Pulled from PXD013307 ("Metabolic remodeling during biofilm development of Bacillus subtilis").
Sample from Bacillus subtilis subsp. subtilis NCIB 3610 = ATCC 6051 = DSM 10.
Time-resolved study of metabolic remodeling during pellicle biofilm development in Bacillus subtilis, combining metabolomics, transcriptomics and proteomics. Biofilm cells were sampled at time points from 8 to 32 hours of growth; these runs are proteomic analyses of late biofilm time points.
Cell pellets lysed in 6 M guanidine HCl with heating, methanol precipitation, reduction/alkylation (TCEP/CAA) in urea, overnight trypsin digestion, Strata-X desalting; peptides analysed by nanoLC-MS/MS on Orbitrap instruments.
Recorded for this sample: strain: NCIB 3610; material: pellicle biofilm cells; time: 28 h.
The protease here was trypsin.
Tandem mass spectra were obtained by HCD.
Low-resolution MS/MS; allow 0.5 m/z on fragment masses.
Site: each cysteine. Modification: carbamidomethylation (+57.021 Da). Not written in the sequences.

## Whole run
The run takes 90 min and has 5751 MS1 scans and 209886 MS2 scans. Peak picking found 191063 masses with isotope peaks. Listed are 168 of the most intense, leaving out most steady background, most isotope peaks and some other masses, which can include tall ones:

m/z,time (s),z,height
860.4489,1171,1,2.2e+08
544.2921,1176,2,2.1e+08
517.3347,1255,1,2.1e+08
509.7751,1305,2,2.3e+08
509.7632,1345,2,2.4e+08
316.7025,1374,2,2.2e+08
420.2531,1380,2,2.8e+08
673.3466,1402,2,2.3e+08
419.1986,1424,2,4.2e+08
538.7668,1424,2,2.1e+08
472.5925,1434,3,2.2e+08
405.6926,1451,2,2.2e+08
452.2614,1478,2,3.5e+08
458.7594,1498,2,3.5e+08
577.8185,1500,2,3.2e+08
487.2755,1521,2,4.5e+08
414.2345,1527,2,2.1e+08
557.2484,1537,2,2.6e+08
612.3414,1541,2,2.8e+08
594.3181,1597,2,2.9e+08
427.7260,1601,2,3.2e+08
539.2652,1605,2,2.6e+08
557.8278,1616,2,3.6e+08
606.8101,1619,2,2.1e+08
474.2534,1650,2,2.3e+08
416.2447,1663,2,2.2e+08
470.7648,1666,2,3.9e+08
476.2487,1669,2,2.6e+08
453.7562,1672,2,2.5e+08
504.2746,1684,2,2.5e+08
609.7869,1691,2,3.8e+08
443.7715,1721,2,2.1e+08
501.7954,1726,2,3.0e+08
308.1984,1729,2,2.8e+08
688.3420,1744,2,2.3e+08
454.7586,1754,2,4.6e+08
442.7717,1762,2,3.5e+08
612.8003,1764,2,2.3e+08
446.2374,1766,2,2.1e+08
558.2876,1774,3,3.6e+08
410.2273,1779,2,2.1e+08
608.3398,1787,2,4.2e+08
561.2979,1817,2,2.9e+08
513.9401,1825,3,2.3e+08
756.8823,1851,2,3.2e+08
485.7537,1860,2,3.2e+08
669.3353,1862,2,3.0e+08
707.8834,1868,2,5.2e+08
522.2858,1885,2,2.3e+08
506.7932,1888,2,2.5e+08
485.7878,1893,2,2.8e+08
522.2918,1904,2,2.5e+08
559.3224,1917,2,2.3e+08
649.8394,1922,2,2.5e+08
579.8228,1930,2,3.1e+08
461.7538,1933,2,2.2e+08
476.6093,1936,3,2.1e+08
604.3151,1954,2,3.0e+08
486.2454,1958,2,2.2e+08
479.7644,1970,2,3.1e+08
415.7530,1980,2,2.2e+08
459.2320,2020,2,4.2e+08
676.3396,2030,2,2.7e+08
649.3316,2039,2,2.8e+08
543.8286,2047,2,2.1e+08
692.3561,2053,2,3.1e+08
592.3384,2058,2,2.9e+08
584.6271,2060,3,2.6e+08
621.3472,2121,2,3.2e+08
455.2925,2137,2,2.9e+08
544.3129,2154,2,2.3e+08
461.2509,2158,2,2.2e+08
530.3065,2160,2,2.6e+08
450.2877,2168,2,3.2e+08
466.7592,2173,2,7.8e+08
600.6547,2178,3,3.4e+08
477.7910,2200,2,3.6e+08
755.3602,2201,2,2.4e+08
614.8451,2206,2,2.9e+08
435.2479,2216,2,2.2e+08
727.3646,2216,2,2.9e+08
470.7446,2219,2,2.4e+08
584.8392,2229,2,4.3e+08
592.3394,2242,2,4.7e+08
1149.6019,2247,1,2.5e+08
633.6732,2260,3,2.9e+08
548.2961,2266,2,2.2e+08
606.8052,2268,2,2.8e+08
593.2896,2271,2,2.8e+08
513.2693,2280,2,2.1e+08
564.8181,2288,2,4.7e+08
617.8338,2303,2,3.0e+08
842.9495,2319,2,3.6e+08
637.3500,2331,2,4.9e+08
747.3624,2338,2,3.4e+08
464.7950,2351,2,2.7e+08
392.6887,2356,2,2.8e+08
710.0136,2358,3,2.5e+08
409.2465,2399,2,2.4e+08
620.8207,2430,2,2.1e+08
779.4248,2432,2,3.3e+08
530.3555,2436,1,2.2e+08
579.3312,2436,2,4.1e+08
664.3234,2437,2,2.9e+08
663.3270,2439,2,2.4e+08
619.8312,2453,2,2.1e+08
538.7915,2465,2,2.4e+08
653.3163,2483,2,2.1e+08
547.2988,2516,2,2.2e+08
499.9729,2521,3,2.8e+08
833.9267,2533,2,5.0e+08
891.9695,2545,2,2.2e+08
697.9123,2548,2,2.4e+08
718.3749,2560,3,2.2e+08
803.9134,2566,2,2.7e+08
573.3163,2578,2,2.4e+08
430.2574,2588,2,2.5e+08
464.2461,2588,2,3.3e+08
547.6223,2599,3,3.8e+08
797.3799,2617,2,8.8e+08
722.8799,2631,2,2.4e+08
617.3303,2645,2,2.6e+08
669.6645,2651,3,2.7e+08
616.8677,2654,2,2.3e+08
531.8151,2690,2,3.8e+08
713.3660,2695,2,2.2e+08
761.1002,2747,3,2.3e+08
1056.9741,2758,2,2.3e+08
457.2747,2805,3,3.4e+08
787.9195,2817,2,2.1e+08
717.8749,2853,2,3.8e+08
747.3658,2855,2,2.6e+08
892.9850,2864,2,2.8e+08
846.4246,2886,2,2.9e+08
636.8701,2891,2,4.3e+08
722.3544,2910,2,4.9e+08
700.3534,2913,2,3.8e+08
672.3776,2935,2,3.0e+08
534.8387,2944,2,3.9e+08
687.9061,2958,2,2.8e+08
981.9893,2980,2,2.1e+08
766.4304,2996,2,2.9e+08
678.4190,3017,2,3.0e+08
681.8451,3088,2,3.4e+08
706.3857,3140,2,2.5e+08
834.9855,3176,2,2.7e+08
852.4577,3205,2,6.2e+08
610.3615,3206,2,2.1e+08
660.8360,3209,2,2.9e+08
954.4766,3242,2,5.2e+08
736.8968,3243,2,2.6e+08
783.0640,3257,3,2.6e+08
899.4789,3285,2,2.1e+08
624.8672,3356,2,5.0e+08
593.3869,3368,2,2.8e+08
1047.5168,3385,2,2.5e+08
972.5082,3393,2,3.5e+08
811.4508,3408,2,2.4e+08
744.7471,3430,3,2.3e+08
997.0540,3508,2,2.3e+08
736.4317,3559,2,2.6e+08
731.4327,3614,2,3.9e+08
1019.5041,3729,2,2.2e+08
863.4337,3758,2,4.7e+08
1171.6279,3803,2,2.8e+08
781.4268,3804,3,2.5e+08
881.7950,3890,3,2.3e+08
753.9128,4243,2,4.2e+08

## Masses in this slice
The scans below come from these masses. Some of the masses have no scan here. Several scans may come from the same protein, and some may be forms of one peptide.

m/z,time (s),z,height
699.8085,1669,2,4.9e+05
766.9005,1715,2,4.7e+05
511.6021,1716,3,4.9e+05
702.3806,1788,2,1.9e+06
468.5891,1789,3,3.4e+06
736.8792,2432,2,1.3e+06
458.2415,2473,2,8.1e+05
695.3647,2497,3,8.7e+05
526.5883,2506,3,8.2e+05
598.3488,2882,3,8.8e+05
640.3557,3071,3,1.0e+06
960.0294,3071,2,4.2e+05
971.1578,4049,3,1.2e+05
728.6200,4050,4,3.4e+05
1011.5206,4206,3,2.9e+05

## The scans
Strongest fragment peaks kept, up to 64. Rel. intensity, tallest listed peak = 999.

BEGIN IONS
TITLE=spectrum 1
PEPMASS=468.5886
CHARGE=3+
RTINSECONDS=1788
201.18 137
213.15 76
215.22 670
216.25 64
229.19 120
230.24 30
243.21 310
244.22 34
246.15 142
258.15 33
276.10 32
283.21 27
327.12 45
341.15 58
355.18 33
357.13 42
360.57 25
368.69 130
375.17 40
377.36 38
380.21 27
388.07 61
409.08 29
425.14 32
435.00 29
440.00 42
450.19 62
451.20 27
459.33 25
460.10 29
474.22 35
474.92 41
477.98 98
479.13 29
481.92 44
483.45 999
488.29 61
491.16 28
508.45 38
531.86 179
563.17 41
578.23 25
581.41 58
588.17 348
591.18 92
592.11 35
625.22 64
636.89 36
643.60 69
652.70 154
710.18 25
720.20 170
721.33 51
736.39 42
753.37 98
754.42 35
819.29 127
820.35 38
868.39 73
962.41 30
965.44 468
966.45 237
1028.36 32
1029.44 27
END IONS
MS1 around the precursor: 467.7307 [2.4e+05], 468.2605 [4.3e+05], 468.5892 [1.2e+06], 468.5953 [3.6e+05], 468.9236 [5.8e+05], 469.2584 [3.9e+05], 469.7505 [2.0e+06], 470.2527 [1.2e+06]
Shortlist:
* LEPVPDQHIEVK	very strong
Source protein: Probable ABC transporter permease protein YurM (yurM, O32154)
Fragment ions: {"y2": 246.15, "y3": 375.17, "y4": 488.29, "y5": 625.22, "y6": 753.37, "y6²⁺": 377.36, "y7": 868.39, "y8": 965.44, "y8²⁺": 483.45, "y10²⁺": 581.41, "b2": 243.21, "y2-NH3": 229.19, "y3-H2O": 357.13, "y6-NH3": 736.39, "a2": 215.22, "y6-NH3²⁺ or y6-H2O²⁺": 368.69, "y6 iso1": 754.42, "y8 iso1": 966.45}

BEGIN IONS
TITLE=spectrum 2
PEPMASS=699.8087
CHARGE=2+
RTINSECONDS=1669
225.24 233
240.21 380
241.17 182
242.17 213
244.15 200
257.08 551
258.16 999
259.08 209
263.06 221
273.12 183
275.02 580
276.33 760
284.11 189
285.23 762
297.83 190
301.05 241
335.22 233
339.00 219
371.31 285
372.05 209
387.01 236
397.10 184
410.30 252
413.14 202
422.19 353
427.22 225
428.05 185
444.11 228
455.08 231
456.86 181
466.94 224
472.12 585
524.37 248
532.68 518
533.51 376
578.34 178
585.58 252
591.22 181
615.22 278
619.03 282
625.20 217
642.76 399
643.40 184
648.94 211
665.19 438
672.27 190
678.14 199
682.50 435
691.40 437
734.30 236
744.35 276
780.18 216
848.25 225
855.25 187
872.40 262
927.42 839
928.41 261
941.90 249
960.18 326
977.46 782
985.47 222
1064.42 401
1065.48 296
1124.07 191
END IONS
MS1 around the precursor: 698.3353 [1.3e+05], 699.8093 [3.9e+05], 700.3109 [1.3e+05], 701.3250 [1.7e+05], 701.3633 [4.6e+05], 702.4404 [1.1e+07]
Shortlist:
* NGYHFDNEFQK	very strong
Source protein: Uncharacterized phosphotransferase YvkC (yvkC, O34796)
Fragment ions: {"y2": 275.02, "y3": 422.19, "y5": 665.19, "y6": 780.18, "y7": 927.42, "y8": 1064.42, "y8²⁺": 532.68, "y10²⁺": 642.76, "b3": 335.22, "b4": 472.12, "b5": 619.03, "b6": 734.30, "b7": 848.25, "b8": 977.46, "y2-H2O": 257.08, "b4-NH3": 455.08, "a4": 444.11, "y7 iso1": 928.41, "y8 iso1": 1065.48}

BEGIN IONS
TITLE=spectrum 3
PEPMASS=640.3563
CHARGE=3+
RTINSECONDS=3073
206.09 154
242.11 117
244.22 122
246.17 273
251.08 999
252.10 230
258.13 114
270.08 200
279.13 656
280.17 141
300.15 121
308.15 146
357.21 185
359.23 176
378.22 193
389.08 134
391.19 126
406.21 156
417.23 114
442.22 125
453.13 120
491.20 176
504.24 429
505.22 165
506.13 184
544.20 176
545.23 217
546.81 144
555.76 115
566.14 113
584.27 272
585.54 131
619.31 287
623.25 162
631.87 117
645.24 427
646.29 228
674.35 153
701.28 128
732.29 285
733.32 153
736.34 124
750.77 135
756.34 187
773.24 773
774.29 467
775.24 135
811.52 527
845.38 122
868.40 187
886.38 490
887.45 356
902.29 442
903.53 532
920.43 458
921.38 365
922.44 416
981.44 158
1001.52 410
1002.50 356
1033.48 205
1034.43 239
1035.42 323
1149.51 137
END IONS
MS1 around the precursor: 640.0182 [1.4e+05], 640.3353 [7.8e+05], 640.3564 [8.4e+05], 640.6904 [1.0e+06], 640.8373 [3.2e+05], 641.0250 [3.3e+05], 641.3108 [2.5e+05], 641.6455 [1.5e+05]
Shortlist:
* HGLPVPDGFIIQTNALAR	very strong
Source protein: Uncharacterized phosphotransferase YvkC (yvkC, O34796)
Fragment ions: {"y2": 246.17, "y3": 359.23, "y5": 544.20, "y6": 645.24, "y8": 886.38, "b3": 308.15, "b5": 504.24, "b9": 920.43, "b10": 1033.48, "y8-H2O": 868.40, "b14-H2O²⁺": 736.34, "y7 or b8": 773.24, "b5 iso1": 505.22, "y6 iso1": 646.29, "y8 iso1": 887.45}

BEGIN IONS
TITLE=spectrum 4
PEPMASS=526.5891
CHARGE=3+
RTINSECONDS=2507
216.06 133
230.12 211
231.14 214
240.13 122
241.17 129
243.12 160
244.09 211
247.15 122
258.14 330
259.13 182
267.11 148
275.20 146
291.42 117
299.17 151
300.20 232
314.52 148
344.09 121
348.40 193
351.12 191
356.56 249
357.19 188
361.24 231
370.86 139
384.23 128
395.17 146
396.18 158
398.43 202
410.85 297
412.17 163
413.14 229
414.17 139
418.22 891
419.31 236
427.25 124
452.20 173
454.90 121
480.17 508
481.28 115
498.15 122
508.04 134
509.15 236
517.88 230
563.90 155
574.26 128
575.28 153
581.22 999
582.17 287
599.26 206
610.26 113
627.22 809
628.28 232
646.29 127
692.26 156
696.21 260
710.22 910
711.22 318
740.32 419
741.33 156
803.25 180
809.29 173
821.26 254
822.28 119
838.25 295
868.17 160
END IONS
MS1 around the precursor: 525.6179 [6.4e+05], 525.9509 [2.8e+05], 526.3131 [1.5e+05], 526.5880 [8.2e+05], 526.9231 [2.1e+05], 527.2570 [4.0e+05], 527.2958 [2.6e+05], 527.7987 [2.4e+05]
Shortlist:
* NVHEFLQEYGWR	very strong
Source protein: Uncharacterized phosphotransferase YvkC (yvkC, O34796)
Fragment ions: {"y2": 361.24, "y3": 418.22, "y4": 581.22, "y5": 710.22, "y6": 838.25, "b3": 351.12, "b4": 480.17, "b5": 627.22, "b6": 740.32, "b6²⁺": 370.86, "y2-NH3": 344.09, "y5-H2O": 692.26, "a4": 452.20, "a5": 599.26, "y3 iso1": 419.31, "b4 iso1": 481.28, "y4 iso1": 582.17, "b5 iso1": 628.28, "y5 iso1": 711.22, "b6 iso1": 741.33}

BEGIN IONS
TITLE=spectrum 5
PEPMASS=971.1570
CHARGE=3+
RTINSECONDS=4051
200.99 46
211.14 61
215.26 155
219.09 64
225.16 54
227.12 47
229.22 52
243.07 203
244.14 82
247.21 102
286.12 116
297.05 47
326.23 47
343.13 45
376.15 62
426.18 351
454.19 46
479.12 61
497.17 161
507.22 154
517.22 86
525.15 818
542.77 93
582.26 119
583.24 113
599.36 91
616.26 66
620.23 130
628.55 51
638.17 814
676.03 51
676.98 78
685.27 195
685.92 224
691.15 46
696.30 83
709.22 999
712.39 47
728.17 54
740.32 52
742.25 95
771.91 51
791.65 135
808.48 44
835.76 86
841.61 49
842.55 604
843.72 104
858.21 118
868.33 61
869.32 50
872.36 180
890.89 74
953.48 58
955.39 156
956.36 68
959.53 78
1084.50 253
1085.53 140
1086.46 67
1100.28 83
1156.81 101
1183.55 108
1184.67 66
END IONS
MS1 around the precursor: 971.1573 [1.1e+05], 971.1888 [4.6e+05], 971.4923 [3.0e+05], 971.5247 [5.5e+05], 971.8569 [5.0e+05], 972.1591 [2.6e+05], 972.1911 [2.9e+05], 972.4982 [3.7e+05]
Shortlist:
* ELFPILSEHMYDIINHTYLPFYR	strong
Source protein: Uncharacterized phosphotransferase YvkC (yvkC, O34796)
Fragment ions: {"y4": 582.26, "y7": 959.53, "b2": 243.07, "b10²⁺": 599.36, "b2-H2O": 225.16, "b14-H2O²⁺": 842.55, "y13²⁺ or y6": 858.21, "y17²⁺ or b18-H2O²⁺": 1100.28, "y18²⁺ or b19-H2O²⁺": 1156.81}

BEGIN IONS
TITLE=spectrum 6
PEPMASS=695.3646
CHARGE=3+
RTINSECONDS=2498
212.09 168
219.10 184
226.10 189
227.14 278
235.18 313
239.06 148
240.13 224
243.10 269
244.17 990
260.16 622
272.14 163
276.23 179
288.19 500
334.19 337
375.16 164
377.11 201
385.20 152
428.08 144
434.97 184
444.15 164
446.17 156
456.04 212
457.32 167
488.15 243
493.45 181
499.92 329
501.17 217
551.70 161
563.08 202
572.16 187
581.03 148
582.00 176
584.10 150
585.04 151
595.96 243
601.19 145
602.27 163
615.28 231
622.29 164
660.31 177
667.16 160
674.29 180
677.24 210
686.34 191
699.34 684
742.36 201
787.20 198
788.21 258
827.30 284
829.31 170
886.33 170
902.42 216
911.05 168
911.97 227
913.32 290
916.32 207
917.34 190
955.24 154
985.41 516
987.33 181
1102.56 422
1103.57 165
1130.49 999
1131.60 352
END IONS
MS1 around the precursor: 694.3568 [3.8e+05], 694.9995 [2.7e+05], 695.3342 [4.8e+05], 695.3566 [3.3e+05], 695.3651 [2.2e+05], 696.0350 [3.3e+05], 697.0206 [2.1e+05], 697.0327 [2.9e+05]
Shortlist:
* NTENHIFGIAASSGIATGPVK	very strong
Source protein: Uncharacterized phosphotransferase YvkC (yvkC, O34796)
Fragment ions: {"y6": 572.16, "y8": 742.36, "y9": 829.31, "y10": 916.32, "y11": 987.33, "y14²⁺": 615.28, "y20²⁺": 985.41, "b5": 595.96, "b8": 913.32, "b8²⁺": 457.32, "b11²⁺": 585.04, "b19-H2O²⁺": 911.05}

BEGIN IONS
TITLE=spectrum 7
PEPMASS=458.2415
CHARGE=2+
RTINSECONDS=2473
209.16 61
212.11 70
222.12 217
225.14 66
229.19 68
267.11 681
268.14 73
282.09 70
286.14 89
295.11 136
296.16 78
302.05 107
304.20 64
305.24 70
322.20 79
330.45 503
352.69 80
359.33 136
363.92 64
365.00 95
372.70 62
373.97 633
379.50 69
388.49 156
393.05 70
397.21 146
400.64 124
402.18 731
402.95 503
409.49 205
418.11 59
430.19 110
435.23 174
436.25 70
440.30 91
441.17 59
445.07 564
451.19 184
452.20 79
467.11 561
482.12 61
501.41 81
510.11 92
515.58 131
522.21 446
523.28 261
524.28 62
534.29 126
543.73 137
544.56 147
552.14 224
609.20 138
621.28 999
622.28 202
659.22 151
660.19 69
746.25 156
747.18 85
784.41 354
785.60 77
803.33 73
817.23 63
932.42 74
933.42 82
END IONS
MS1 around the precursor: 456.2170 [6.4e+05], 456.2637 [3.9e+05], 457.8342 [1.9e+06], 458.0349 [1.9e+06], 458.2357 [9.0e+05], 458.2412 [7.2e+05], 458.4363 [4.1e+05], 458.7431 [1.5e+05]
Shortlist:
* MYSVLFR	very strong
Source protein: Uncharacterized phosphotransferase YvkC (yvkC, O34796)
Fragment ions: {"y2": 322.20, "y3": 435.23, "y4": 534.29, "y5": 621.28, "y6": 784.41, "b2": 295.11, "y2-H2O": 304.20, "y2-NH3": 305.24, "a2": 267.11, "y3 iso1": 436.25, "y5 iso1": 622.28, "y6 iso1": 785.60}

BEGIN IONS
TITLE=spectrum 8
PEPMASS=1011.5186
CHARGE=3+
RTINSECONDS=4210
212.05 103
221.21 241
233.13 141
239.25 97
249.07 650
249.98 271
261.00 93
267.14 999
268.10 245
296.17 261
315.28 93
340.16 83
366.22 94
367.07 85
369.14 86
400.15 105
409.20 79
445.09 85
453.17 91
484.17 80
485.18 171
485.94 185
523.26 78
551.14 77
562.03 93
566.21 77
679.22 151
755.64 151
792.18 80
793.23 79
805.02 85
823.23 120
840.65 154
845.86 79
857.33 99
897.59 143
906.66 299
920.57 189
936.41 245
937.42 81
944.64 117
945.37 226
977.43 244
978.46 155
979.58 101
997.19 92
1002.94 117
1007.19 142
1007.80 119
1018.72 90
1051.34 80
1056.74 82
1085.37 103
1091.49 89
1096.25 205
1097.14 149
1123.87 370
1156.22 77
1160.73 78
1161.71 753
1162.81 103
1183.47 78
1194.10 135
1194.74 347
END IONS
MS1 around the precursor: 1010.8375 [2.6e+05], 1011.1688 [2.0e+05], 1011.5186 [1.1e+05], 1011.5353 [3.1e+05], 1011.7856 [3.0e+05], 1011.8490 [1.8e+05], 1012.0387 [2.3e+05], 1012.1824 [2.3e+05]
Shortlist:
* SHDLIEQIWVENPYFALANIQNYVR	very strong
Source protein: Uncharacterized phosphotransferase YvkC (yvkC, O34796)
Fragment ions: {"y4": 551.14, "y5": 679.22, "y6": 792.18, "y8": 977.43, "y10": 1161.71, "b3": 340.16, "b4": 453.17, "b5": 566.21, "b7": 823.23, "b9²⁺": 562.03, "y19-H2O²⁺": 1160.73, "y15²⁺ or y7": 906.66, "b8 or b15²⁺": 936.41, "y8 iso1": 978.46, "y10 iso1": 1162.81}

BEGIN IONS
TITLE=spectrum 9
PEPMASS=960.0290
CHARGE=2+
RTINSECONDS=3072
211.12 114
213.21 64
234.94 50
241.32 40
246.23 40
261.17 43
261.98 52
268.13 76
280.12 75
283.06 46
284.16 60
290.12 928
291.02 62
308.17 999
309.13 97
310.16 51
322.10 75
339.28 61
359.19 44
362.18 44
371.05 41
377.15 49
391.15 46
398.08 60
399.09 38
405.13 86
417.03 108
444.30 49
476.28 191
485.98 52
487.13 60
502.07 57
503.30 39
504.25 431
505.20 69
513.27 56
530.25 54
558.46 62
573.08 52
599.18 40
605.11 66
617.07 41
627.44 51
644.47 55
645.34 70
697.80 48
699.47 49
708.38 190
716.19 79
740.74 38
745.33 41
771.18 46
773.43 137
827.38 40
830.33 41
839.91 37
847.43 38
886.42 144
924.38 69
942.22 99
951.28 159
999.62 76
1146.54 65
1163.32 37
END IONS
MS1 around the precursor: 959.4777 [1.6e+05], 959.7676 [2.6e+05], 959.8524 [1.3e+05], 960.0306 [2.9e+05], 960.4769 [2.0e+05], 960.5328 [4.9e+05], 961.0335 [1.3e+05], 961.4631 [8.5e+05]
The same neutral mass as scan 3, in a different charge state and at about the same time. The peaks in common include scan 3's b3, b5, y2, y3, y6 and y8.
Shortlist:
* HGLPVPDGFIIQTNALAR	very strong
Source protein: Uncharacterized phosphotransferase YvkC (yvkC, O34796)
Fragment ions: {"y2": 246.23, "y3": 359.19, "y6": 645.34, "y8": 886.42, "y9": 999.62, "y13²⁺": 708.38, "b3": 308.17, "b4": 405.13, "b5": 504.25, "b7": 716.19, "b3-H2O": 290.12, "a3": 280.12, "a4": 377.15, "a5": 476.28, "y7 or b8": 773.43, "prec-H2O²⁺": 951.28, "b5 iso1": 505.20}

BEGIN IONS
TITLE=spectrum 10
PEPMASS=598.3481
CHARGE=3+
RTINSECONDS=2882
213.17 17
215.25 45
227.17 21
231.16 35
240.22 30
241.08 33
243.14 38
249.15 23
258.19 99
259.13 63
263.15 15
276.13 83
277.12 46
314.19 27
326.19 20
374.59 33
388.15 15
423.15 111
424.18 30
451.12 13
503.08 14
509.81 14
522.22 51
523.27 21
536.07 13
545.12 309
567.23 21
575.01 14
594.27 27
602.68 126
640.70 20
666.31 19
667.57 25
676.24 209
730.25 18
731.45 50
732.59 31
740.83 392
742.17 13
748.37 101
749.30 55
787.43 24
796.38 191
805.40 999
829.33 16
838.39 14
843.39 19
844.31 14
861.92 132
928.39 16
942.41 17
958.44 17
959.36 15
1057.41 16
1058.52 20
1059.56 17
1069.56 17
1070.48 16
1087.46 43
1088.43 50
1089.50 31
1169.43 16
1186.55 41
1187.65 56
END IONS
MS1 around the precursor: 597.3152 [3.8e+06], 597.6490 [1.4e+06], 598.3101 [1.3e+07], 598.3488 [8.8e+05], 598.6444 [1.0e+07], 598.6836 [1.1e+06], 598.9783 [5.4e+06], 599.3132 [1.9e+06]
Shortlist:
* AIITDTGGILSHAAIIAR	strong
Source protein: Uncharacterized phosphotransferase YvkC (yvkC, O34796)
Fragment ions: {"y15²⁺": 748.37, "y16²⁺": 805.40, "y17²⁺": 861.92, "y16-H2O²⁺ or y16-NH3²⁺": 796.38}

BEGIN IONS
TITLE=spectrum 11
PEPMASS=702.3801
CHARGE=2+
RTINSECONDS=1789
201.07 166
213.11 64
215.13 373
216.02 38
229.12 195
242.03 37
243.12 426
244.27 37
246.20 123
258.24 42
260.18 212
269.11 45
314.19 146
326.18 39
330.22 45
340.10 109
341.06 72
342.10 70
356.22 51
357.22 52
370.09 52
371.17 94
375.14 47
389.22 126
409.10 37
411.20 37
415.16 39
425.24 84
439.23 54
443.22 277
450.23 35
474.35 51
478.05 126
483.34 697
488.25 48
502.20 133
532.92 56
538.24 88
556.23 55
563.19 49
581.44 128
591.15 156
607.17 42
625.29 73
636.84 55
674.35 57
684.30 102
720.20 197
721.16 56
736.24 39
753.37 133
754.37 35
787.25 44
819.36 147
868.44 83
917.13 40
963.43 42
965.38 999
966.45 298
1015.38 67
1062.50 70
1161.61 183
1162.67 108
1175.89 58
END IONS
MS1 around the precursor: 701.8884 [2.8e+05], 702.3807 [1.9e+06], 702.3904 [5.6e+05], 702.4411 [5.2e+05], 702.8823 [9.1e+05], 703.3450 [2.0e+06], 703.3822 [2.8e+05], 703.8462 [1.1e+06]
Same neutral mass as scan 1, in a different charge state and at about the same time. The peaks in common include that scan's y3, y4, y5, y6, y7, y8, y8²⁺ and y10²⁺.
Shortlist:
* LEPVPDQHIEVK	very strong
Source protein: Probable ABC transporter permease protein YurM (yurM, O32154)
Fragment ions: {"y2": 246.20, "y3": 375.14, "y4": 488.25, "y5": 625.29, "y6": 753.37, "y7": 868.44, "y8": 965.38, "y8²⁺": 483.34, "y9²⁺": 532.92, "y10": 1161.61, "y10²⁺": 581.44, "b2": 243.12, "b3": 340.10, "b4": 439.23, "y2-NH3": 229.12, "y3-H2O": 357.22, "a2": 215.13, "a4": 411.20, "y6 iso1": 754.37, "y8 iso1": 966.45, "y10 iso1": 1162.67}

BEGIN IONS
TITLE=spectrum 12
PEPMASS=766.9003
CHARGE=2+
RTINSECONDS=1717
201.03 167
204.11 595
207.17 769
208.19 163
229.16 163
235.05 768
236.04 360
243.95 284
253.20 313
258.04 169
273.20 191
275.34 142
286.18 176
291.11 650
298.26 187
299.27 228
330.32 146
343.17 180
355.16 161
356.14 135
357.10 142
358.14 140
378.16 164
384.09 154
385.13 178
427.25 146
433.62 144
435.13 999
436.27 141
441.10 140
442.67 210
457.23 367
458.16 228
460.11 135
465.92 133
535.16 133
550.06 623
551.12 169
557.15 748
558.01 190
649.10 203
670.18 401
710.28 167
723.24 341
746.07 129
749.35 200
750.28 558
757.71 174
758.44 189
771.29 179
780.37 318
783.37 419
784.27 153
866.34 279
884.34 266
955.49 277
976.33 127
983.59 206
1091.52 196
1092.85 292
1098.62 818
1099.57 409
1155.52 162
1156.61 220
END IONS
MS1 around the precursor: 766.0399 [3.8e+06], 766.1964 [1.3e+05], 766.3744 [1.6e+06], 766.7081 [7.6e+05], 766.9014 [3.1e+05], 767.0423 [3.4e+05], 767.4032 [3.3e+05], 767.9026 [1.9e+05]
Shortlist:
* LRDGDIITVDGSSGK	very strong
Source protein: Uncharacterized phosphotransferase YvkC (yvkC, O34796)
Fragment ions: {"y2": 204.11, "y3": 291.11, "y4": 378.16, "y5": 435.13, "y6": 550.06, "y7": 649.10, "y8": 750.28, "y10": 976.33, "y11": 1091.52, "y14²⁺": 710.28, "b3": 385.13, "b5": 557.15, "b6": 670.18, "b7": 783.37, "b8": 884.34, "b9": 983.59, "b10": 1098.62, "b11": 1155.52, "b8-H2O": 866.34, "a3": 357.10, "a9": 955.49, "prec-H2O²⁺": 757.71, "y5 iso1": 436.27, "y6 iso1": 551.12, "b5 iso1": 558.01, "b7 iso1": 784.27, "b10 iso1": 1099.57}

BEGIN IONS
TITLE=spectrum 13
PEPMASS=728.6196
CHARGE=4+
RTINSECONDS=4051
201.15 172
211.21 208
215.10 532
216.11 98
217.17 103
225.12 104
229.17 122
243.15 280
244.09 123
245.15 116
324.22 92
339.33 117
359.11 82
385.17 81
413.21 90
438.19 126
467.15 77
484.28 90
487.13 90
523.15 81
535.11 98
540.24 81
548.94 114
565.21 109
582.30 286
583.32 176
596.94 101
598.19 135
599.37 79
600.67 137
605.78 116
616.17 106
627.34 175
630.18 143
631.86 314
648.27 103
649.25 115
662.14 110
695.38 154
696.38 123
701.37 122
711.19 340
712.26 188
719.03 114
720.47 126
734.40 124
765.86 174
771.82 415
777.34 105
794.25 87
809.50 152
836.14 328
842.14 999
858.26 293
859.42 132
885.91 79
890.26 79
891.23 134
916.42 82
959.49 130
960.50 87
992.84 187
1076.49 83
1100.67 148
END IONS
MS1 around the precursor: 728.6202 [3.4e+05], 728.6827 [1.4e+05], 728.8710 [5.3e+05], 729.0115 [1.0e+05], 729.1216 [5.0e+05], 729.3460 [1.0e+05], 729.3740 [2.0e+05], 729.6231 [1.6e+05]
The same neutral mass as scan 5, at another charge and at about the same time. Shared peaks include that scan's b2, y4 and y7.
Shortlist:
* ELFPILSEHMYDIINHTYLPFYR	very strong
Source protein: Uncharacterized phosphotransferase YvkC (yvkC, O34796)
Fragment ions: {"y4": 582.30, "y5": 695.38, "y7": 959.49, "y8²⁺": 548.94, "y9²⁺": 605.78, "y11²⁺": 719.03, "b2": 243.15, "y3-H2O": 467.15, "b2-H2O": 225.12, "a2": 215.10, "y7 iso1": 960.50}

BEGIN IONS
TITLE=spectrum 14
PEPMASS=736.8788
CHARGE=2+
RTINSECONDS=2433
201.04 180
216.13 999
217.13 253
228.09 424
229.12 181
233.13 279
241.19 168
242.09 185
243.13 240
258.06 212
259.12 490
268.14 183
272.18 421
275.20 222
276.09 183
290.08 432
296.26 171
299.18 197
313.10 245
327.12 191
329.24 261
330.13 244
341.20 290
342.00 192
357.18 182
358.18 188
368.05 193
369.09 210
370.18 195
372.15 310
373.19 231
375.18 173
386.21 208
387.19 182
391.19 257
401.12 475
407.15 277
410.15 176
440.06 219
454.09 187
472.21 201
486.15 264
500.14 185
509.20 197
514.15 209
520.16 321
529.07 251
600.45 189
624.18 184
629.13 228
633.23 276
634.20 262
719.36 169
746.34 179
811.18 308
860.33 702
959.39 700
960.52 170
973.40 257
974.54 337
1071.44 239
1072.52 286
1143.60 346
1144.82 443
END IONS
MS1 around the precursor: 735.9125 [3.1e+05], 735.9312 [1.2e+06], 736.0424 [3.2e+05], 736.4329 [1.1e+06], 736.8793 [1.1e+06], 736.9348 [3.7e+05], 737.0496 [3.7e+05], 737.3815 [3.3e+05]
Shortlist:
* AAEEIVGAVIEDEK	very strong
Source protein: Uncharacterized phosphotransferase YvkC (yvkC, O34796)
Fragment ions: {"y2": 276.09, "y3": 391.19, "y4": 520.16, "y5": 633.23, "y8": 860.33, "y9": 959.39, "y10": 1072.52, "b3": 272.18, "b4": 401.12, "b5": 514.15, "y2-H2O": 258.06, "a5": 486.15, "y9 iso1": 960.52}

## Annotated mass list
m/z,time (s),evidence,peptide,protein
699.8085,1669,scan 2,NGYHFDNEFQK,yvkC
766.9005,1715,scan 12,LRDGDIITVDGSSGK,yvkC
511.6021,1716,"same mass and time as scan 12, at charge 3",LRDGDIITVDGSSGK,yvkC
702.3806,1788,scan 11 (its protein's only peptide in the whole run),LEPVPDQHIEVK,yurM (rests on one peptide)
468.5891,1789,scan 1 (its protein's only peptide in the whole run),LEPVPDQHIEVK,yurM (rests on one peptide)
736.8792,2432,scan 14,AAEEIVGAVIEDEK,yvkC
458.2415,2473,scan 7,MYSVLFR,yvkC
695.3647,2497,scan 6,NTENHIFGIAASSGIATGPVK,yvkC
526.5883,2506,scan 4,NVHEFLQEYGWR,yvkC
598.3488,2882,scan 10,AIITDTGGILSHAAIIAR,yvkC
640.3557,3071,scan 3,HGLPVPDGFIIQTNALAR,yvkC
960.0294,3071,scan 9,HGLPVPDGFIIQTNALAR,yvkC
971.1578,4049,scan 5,ELFPILSEHMYDIINHTYLPFYR,yvkC
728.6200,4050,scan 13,ELFPILSEHMYDIINHTYLPFYR,yvkC
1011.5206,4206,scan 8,SHDLIEQIWVENPYFALANIQNYVR,yvkC

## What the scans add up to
- Scans 2, 3, 4, 5, 6, 7, 8, 9, 10, 12, 13 and 14: 10 peptides of Uncharacterized phosphotransferase YvkC (yvkC, O34796). These scans cover residues 1-7, 29-46, 385-407, 529-540, 544-579, 707-741, 776-793 and 810-824 of its 831 residues.